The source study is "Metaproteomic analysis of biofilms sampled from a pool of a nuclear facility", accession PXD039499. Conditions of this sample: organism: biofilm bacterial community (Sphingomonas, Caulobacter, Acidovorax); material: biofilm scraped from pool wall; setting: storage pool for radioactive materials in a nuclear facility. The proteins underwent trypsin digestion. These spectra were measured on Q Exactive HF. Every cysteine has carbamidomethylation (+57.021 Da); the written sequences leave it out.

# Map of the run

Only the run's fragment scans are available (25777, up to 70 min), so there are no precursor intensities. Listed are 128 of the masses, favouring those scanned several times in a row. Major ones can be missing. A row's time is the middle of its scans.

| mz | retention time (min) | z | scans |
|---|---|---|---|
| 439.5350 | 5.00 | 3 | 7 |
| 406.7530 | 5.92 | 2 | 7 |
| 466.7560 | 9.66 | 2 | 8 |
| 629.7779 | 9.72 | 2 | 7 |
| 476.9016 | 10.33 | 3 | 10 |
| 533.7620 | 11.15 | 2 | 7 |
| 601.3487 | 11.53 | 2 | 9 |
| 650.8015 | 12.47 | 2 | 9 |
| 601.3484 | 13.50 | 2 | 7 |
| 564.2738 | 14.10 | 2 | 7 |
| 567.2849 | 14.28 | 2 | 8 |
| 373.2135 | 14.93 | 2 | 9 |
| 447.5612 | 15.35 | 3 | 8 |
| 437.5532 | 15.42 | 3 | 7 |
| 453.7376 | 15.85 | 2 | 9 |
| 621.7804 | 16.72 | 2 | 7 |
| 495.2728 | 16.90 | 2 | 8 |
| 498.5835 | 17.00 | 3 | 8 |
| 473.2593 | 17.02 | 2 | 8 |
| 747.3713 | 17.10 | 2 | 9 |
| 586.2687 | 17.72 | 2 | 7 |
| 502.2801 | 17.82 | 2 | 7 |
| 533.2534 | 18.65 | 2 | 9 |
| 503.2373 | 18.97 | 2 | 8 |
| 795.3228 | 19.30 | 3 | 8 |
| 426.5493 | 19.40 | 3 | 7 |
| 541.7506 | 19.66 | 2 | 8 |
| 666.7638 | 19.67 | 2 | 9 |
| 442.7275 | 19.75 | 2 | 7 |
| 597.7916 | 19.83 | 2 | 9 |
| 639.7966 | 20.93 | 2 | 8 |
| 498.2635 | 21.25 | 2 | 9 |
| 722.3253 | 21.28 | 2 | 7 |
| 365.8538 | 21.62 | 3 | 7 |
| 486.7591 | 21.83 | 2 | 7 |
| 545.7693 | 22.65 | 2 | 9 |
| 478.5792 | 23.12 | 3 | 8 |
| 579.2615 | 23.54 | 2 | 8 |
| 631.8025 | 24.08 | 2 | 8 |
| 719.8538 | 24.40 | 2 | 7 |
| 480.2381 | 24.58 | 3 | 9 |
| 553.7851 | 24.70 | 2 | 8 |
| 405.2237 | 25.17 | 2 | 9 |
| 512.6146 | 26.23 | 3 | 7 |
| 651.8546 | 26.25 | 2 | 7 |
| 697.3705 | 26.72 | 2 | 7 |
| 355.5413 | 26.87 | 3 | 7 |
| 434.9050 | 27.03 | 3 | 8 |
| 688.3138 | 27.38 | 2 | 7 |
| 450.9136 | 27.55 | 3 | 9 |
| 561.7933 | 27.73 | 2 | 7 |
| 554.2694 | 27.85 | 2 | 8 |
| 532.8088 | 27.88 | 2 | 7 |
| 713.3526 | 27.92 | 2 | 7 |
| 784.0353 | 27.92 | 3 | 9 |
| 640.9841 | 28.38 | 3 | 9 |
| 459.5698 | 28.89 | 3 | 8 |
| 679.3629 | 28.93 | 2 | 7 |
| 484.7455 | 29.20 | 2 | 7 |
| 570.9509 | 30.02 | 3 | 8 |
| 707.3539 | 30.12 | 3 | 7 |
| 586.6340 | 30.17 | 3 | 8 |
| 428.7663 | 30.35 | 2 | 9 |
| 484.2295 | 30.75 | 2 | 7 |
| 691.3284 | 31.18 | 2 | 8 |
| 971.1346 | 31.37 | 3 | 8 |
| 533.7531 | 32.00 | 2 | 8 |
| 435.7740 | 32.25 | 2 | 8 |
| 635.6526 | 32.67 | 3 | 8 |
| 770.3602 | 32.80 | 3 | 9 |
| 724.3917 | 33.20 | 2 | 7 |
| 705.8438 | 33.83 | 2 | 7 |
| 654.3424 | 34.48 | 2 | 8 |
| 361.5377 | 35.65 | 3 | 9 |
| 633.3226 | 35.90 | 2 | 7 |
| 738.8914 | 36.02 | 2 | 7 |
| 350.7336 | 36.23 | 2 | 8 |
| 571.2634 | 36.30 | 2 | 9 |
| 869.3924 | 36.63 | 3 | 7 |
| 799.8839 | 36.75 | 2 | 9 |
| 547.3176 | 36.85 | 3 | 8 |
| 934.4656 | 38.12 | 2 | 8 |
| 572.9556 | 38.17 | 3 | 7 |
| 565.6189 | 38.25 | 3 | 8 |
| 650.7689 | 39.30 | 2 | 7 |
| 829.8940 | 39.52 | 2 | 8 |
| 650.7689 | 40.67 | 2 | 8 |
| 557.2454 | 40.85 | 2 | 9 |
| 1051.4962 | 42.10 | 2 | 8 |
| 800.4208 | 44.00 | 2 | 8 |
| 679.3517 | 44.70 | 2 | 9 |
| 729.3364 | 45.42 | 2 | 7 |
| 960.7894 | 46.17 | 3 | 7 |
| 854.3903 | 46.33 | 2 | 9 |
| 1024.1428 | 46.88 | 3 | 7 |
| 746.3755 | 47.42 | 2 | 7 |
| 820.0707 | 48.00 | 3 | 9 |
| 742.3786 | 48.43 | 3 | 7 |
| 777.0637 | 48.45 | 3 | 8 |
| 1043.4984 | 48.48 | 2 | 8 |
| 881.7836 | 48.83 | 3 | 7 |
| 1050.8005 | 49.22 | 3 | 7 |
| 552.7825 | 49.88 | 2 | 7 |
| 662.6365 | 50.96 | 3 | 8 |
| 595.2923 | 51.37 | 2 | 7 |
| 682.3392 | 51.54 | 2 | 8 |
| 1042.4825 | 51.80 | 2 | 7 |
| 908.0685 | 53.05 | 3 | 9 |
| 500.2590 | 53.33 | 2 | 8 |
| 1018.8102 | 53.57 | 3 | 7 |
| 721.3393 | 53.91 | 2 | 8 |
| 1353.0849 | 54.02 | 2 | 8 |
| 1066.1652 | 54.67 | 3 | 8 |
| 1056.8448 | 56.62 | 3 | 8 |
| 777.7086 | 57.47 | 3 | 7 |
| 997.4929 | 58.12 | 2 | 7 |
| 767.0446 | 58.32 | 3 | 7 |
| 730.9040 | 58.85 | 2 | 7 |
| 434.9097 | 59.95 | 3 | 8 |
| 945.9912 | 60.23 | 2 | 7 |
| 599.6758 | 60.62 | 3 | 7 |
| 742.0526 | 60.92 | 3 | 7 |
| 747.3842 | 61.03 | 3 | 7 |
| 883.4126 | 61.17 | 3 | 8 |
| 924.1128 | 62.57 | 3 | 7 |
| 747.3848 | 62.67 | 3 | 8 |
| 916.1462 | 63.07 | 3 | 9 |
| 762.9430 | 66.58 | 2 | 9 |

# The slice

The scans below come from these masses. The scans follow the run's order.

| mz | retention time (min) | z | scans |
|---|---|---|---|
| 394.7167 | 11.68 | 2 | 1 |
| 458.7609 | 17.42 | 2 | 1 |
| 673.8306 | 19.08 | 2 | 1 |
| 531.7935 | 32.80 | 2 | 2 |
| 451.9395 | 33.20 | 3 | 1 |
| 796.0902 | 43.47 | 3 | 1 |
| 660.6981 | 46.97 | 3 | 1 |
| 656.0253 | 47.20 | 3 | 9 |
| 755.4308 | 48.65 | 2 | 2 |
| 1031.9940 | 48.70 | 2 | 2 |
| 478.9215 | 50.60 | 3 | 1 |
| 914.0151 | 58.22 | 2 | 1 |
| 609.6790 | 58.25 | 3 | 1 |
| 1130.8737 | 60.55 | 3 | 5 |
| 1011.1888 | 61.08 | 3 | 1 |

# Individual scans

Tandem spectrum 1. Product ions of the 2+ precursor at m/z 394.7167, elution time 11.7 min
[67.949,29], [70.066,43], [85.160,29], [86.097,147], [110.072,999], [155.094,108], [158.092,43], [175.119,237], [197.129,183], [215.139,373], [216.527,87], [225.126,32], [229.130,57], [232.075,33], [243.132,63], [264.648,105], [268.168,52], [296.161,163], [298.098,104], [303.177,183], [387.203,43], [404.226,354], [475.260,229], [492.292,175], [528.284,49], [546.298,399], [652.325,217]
First choice: ELAATGAR, 99%
Peak identities: immonium L/I (86.097); y1-NH3 (158.092); y1 (175.119); a2 (215.139); b2-H2O (225.126); y2-NH3 (229.130); b2 (243.132); y6-H2O^2 (264.648); b3-H2O (296.161); y3 (303.177); y4-NH3 (387.203); y4 (404.226); y5 (475.260); y6-H2O (528.284); y6 (546.298)

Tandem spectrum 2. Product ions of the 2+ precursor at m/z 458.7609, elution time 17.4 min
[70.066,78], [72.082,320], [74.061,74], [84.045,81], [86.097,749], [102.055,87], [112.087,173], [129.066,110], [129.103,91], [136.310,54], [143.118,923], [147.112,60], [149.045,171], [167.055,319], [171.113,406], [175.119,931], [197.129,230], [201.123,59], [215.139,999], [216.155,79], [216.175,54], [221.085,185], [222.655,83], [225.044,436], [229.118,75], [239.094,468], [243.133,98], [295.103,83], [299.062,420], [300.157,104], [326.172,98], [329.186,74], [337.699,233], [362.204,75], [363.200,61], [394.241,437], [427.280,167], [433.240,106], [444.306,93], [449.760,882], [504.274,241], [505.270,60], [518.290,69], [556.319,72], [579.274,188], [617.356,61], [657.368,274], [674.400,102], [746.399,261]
First choice: AVELAANTK, 70%
Peak identities: immonium V (72.082); immonium T (74.061); immonium E-H2O (84.045); immonium L/I (86.097); immonium E (102.055); y1-H2O (129.103); a2 (143.118); y1 (147.112); b2 (171.113); b3 (300.157); y3 (362.204); y4 (433.240); parent-H2O^2 (449.760); y5 (504.274); y6 (617.356); y7 (746.399)

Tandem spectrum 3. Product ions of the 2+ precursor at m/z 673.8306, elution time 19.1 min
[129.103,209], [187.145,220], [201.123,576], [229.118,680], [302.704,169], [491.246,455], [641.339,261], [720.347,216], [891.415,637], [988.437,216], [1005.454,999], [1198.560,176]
First choice: IDINGNTQTQDK, 90%
Peak identities: y1-H2O (129.103); a2 (201.123); b2 (229.118); y4 (491.246); y6 (720.347); y8 (891.415); y9-NH3 (988.437); y9 (1005.454)

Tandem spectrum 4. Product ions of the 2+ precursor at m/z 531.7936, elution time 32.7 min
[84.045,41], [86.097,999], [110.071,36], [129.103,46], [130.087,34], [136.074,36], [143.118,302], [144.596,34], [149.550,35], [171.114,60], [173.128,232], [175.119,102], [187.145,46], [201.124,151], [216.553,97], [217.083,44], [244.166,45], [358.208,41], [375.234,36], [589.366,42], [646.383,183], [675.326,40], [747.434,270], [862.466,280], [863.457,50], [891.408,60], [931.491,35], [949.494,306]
First choice: ISDTGTLSLR, 99%
Peak identities: immonium L/I (86.097); a2 (173.128); y1 (175.119); b2 (201.124); internal-DT (217.083); y3-NH3 (358.208); y3 (375.234); y5 (589.366); y6 (646.383); y7 (747.434); y8 (862.466); y9-H2O (931.491); y9 (949.494)

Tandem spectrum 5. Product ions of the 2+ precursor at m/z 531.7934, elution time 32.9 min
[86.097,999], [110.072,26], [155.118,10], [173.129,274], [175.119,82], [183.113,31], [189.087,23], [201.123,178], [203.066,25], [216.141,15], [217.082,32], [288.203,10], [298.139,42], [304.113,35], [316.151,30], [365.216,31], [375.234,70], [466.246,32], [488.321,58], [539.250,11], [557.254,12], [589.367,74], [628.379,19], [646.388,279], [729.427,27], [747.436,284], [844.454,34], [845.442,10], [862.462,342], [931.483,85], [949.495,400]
Same precursor as scan 4 and at about the same time. The peaks in common include scan 4's b2, y1, y3, y5, y6, y7, y8 and y9.
First choice: ISDTGTLSLR, 99%
Peak identities: immonium L/I (86.097); a2 (173.129); y1 (175.119); b2-H2O (183.113); internal-DT-CO (189.087); b2 (201.123); internal-SD (203.066); internal-DT (217.082); y2 (288.203); b3-H2O (298.139); internal-SDT (304.113); b3 (316.151); y7-H2O^2 (365.216); y3 (375.234); y9-H2O^2 (466.246); y4 (488.321); b6-H2O (557.254); y5 (589.367); y6-H2O (628.379); y6 (646.388); y7-H2O (729.427); y7 (747.436); y8-H2O (844.454); y8-NH3 (845.442); y8 (862.462); y9-H2O (931.483); y9 (949.495)

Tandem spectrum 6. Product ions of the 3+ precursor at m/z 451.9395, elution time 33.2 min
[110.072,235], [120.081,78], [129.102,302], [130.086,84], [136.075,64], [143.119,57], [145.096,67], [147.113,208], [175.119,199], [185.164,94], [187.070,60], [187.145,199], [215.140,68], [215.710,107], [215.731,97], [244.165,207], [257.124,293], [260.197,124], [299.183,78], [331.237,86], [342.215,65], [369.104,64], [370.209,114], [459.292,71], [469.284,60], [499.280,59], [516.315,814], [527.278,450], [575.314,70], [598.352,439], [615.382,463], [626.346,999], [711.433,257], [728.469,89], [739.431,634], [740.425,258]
First choice: AARPMVIVGGAALK, 99%
Peak identities: y1-H2O (129.102); y1-NH3 (130.086); y1 (147.113); internal-GGAA (257.124); y2 (260.197); b3 (299.183); y3 (331.237); y5 (459.292); a5 (499.280); y6 (516.315); b5 (527.278); y7-NH3 (598.352); y7 (615.382); b6 (626.346); a7 (711.433); y8 (728.469); b7 (739.431)

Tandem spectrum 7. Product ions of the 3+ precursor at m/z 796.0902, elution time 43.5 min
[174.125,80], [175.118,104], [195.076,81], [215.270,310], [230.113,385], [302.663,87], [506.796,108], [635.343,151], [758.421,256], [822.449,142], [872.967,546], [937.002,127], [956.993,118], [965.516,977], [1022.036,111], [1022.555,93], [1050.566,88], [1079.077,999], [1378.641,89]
First choice: TQGGLGQTQFVAADIARPETVAR, 99%
Peak identities: y1 (175.118); b2 (230.113); y9^2 (506.796); y12^2 (635.343); y14^2 (758.421); y15^2 (822.449); y16^2 (872.967); y17^2 (937.002); y18-NH3^2 (956.993); y18^2 (965.516); y19^2 (1022.036); y20^2 (1050.566); y21^2 (1079.077)

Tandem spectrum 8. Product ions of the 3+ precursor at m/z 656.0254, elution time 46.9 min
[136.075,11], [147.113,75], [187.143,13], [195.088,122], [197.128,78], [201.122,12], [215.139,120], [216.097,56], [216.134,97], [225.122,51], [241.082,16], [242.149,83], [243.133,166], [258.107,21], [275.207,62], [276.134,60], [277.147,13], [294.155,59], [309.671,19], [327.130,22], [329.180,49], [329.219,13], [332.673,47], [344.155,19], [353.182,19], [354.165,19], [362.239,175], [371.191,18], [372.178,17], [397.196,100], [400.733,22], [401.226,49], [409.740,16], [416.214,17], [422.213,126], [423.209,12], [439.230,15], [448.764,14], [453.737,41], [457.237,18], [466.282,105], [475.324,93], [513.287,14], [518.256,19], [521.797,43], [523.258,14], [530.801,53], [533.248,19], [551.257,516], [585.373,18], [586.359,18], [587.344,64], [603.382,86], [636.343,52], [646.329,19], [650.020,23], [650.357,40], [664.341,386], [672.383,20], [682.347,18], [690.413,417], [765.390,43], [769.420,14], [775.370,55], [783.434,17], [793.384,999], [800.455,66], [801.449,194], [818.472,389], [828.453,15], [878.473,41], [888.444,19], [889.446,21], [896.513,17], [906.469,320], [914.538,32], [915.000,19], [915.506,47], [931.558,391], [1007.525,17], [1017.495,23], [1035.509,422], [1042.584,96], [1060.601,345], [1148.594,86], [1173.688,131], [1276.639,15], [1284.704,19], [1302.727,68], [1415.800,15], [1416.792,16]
First choice: HGVQELEIELQSQLSKK, 99%
Peak identities: y1 (147.113); b2 (195.088); internal-LS (201.122); internal-EL-CO (215.139); internal-QS (216.097); internal-SK (216.134); internal-EL-H2O (225.122); internal-LQ (242.149); internal-EL (243.133); internal-QE (258.107); y2 (275.207); b5^2 (276.134); b3 (294.155); internal-LQS (329.180); internal-LSK (329.219); b6^2 (332.673); internal-QSQ (344.155); internal-QEL-H2O (353.182); internal-ELE-H2O (354.165); y3 (362.239); internal-QEL (371.191); internal-ELE (372.178); b7^2 (397.196); y7-H2O^2 (400.733); y7-NH3^2 (401.226); y7^2 (409.740); internal-SQLS (416.214); b4 (422.213); b8^2 (453.737); internal-LQSQ (457.237); y8^2 (466.282); y4 (475.324); b9^2 (518.256); y9-H2O^2 (521.797); a5 (523.258); y9^2 (530.801); b5-H2O (533.248); b5 (551.257); y5-H2O (585.373); y5-NH3 (586.359); y10^2 (587.344); y5 (603.382); a6 (636.343); b6-H2O (646.329); parent-H2O^3 (650.020); parent-H2O^3 13C (650.357); b6 (664.341); b12^2 (682.347); y6 (690.413); a7 (765.390); b7-H2O (775.370); b7 (793.384); y7-H2O (800.455); y7-NH3 (801.449); y7 (818.472); y14-NH3^2 (828.453); a8 (878.473); b8-NH3 (889.446); b8 (906.469); y8-NH3 (914.538); y16^2 (915.000); y8 (931.558); b9-H2O (1017.495); b9 (1035.509); y9-H2O (1042.584); y9 (1060.601); b10 (1148.594); y10 (1173.688); y11-H2O (1284.704); y11 (1302.727); y12 (1415.800); y12 13C (1416.792)

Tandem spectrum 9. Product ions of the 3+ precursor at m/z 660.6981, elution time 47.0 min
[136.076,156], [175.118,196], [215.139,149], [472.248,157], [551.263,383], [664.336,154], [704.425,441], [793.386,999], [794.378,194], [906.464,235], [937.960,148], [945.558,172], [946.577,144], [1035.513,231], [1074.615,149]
First choice: HGVQELEIELQSQLSK(+14.02)K, 35%
Peak identities: b5 (551.263); b6 (664.336); y6 (704.425); b7 (793.386); b8 (906.464); y8 (945.558); b9 (1035.513); y9 (1074.615)

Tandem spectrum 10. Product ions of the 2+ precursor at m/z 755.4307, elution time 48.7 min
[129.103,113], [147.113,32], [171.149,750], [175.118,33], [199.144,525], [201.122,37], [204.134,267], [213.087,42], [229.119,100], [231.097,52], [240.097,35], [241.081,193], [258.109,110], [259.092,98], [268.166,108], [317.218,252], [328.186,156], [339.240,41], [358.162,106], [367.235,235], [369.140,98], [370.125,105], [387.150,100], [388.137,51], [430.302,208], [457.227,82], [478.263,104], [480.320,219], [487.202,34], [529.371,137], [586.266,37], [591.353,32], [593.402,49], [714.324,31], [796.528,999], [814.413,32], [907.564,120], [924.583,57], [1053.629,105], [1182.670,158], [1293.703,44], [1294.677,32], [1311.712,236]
First choice: VVEEEQPGLVILGK, 99%
Peak identities: y1-H2O (129.103); y1 (147.113); a2 (171.149); b2 (199.144); internal-VE-CO (201.122); y2 (204.134); internal-VE (229.119); internal-EE-CO (231.097); internal-EQ-H2O (240.097); internal-EE-H2O (241.081); internal-EQ (258.109); internal-EE (259.092); internal-PGL (268.166); y3 (317.218); b3 (328.186); internal-VEE (358.162); internal-PGLV (367.235); internal-EEQ-H2O (369.140); internal-EEE-H2O (370.125); internal-EEQ (387.150); internal-EEE (388.137); y4 (430.302); b4 (457.227); internal-PGLVI (480.320); internal-VEEE (487.202); y5 (529.371); b5 (586.266); internal-PGLVIL (593.402); b6 (714.324); y8 (796.528); y9-NH3 (907.564); y9 (924.583); y10 (1053.629); y11 (1182.670); y12-H2O (1293.703); y12-NH3 (1294.677); y12 (1311.712)

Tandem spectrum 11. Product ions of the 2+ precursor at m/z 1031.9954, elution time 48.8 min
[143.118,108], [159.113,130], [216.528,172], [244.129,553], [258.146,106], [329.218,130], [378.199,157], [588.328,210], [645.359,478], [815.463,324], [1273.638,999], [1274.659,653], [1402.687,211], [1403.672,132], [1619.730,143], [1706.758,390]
First choice: SVGISGCEPETMGLGPIGSSK, 90%
Peak identities: a2 (159.113); b3 (244.129); internal-GIS (258.146); y4 (378.199); y6 (588.328); y7 (645.359); y9 (815.463); y13 (1273.638); y14 (1402.687); y16 (1619.730); y17 (1706.758)

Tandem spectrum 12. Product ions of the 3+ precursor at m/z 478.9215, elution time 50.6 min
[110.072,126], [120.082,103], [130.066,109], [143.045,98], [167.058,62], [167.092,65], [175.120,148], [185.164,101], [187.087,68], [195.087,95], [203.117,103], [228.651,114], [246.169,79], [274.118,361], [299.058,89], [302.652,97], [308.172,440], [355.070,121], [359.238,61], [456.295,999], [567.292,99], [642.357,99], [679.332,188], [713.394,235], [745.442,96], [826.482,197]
First choice: DWLGHLAADPAIR, 99%
Peak identities: immonium H (110.072); internal-GH-CO (167.092); y1 (175.120); internal-GH (195.087); y4^2 (228.651); a2 (274.118); internal-LGH (308.172); y3 (359.238); y4 (456.295); y6 (642.357); y7 (713.394); y8 (826.482)

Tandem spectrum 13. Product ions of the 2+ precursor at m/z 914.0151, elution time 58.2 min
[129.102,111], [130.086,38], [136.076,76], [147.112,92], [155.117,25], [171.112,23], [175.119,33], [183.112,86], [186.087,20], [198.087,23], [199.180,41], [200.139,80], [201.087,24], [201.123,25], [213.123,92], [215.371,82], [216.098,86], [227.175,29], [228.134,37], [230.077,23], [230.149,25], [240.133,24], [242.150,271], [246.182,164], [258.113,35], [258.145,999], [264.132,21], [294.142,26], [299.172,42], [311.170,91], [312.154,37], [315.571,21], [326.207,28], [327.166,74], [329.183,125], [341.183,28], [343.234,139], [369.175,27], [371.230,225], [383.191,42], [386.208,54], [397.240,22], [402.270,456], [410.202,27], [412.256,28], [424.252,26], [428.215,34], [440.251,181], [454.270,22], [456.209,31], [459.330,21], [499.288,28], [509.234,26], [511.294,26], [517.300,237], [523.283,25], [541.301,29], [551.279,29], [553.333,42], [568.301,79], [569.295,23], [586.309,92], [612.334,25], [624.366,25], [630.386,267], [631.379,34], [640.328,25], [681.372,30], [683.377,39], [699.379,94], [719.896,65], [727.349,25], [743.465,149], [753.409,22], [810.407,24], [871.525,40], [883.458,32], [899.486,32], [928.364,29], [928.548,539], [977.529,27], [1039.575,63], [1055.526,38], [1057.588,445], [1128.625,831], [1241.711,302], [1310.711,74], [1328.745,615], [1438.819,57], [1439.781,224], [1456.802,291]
First choice: SGLIQSLAEGQIIDGVVK, 99%
Peak identities: y1-H2O (129.102); y1-NH3 (130.086); y1 (147.112); internal-GL (171.112); internal-SL-H2O (183.112); internal-GQ (186.087); internal-QS-H2O (198.087); internal-LI-CO (199.180); internal-AE (201.087); internal-SL (201.123); internal-QS (216.098); internal-LI (227.175); a3 (230.149); b3-H2O (240.133); internal-IQ (242.150); y2 (246.182); b3 (258.145); internal-GQI (299.172); internal-IQS-H2O (311.170); internal-IQS (329.183); a4 (343.234); b4 (371.230); y4 (402.270); internal-GLIQ (412.256); internal-EGQI (428.215); b5 (499.288); y5 (517.300); b6-NH3 (569.295); y6 (630.386); y14-H2O^2 (719.896); y7 (743.465); b8-NH3 (753.409); y8 (871.525); b9 (899.486); y9 (928.548); y10-H2O (1039.575); y10 (1057.588); y11 (1128.625); y12 (1241.711); y13 (1328.745); y14-NH3 (1439.781); y14 (1456.802)

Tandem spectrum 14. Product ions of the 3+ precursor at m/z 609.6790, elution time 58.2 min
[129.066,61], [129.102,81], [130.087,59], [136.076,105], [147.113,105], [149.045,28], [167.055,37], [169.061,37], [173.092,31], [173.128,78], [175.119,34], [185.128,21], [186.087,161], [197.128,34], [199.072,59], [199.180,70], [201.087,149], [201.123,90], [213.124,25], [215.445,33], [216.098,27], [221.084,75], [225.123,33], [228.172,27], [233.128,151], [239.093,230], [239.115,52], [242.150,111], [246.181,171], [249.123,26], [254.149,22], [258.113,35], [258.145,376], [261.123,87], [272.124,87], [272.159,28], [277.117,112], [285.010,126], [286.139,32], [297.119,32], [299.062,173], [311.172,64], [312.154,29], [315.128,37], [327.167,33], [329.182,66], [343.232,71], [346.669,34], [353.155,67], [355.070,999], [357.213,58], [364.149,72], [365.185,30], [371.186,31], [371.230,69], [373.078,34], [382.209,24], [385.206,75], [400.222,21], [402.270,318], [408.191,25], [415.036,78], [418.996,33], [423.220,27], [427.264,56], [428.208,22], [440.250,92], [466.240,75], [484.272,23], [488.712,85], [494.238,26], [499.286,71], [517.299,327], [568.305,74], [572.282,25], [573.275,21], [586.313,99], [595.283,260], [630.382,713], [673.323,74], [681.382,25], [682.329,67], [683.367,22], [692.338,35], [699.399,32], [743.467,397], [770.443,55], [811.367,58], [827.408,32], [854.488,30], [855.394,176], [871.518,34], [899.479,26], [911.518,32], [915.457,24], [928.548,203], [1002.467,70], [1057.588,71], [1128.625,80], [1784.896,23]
Same neutral mass as scan 13, in a different charge state and at about the same time. The peaks in common include scan 13's y4, y5, y6, y7, y8, y9, y10 and y11.
First choice: SGLIQSLAEGQIIDGVVK, 99%
Peak identities: y1-H2O (129.102); y1-NH3 (130.087); y1 (147.113); y3^2 (173.128); y2-H2O (228.172); y2 (246.181); internal-SLA-H2O (254.149); b3 (258.145); internal-DGV (272.124); internal-SLA (272.159); internal-IDG (286.139); internal-EGQ-H2O (297.119); internal-IQS-H2O (311.172); internal-EGQ (315.128); internal-IQS (329.182); a4 (343.232); b4 (371.230); internal-IDGV (385.206); internal-QSLA (400.222); y4 (402.270); y8-H2O^2 (427.264); b5 (499.286); y5 (517.299); b6-H2O (568.305); b6 (586.313); y6 (630.382); b7 (699.399); y7 (743.467); b8 (770.443); y8-NH3 (854.488); y8 (871.518); b9 (899.479); y9-NH3 (911.518); y9 (928.548); y10 (1057.588); y11 (1128.625)

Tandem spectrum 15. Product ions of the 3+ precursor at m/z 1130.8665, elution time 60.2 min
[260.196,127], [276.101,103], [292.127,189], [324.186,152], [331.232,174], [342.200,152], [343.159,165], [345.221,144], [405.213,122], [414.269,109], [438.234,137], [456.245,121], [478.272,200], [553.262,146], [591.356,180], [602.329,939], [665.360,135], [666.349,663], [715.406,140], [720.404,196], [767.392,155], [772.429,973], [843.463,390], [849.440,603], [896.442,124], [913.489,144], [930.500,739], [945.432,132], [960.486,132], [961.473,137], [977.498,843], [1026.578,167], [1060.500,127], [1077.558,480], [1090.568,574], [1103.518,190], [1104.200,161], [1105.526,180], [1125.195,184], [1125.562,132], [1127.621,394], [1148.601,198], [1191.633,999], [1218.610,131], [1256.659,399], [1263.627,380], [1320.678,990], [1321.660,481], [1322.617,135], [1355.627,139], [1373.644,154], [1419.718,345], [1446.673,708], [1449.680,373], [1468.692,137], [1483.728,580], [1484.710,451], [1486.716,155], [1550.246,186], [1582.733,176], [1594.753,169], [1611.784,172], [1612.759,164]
First choice: YQLLTEDELLDAQDEYGEDAFSAGIGAEAVR isolated at M+2, 98%
Peak identities: b2 (292.127); internal-LLD (342.200); y3 (345.221); b3 (405.213); y4-H2O (456.245); y6 (602.329); y7 (715.406); y8 (772.429); y9 (843.463); y10-NH3 (913.489); y10 (930.500); y11 (1077.558); b9 (1105.526); y12 (1148.601); b10 (1218.610); y13 (1263.627); y15 (1449.680); y16-H2O (1594.753); y16 (1612.759)

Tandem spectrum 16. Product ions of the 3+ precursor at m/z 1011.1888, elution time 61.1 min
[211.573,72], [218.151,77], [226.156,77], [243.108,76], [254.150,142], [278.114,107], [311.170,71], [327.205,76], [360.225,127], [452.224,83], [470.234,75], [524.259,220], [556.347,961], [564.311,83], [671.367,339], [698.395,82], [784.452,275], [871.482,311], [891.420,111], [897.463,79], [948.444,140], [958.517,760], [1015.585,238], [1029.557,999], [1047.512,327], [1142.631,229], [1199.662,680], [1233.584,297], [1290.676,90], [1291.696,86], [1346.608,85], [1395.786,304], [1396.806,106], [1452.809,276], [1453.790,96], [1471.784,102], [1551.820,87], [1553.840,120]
First choice: IAAQGTDYAGVADMLTGPVGIASSIDPVAAAK isolated at M+1, 99%
Peak identities: y2 (218.151); internal-GPV (254.150); internal-GPVG (311.170); y4 (360.225); y6 (556.347); y7 (671.367); y15^2 (698.395); y8 (784.452); y9 (871.482); b9 (891.420); b10 (948.444); y10 (958.517); y11 (1029.557); b11 (1047.512); y12 (1142.631); y13 (1199.662); b13 (1233.584); b14-H2O (1346.608); y15 (1395.786); y16 (1452.809); y17 (1553.840)

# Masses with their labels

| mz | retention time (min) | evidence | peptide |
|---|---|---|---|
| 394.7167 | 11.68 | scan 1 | ELAATGAR |
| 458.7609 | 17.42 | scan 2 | AVELAANTK (uncertain) |
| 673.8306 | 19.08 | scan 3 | IDINGNTQTQDK |
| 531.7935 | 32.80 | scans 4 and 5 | ISDTGTLSLR |
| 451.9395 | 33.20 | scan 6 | AARPMVIVGGAALK |
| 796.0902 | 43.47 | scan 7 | TQGGLGQTQFVAADIARPETVAR |
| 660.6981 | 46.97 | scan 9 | HGVQELEIELQSQLSK(+14.02)K (only a guess) |
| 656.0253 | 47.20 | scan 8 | HGVQELEIELQSQLSKK |
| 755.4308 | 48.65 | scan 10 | VVEEEQPGLVILGK |
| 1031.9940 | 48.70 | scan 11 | SVGISGCEPETMGLGPIGSSK |
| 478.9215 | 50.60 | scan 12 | DWLGHLAADPAIR |
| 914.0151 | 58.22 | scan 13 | SGLIQSLAEGQIIDGVVK |
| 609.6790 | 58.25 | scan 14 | SGLIQSLAEGQIIDGVVK |
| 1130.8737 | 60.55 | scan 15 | YQLLTEDELLDAQDEYGEDAFSAGIGAEAVR isolated at M+2 |
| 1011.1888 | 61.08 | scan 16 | IAAQGTDYAGVADMLTGPVGIASSIDPVAAAK isolated at M+1 |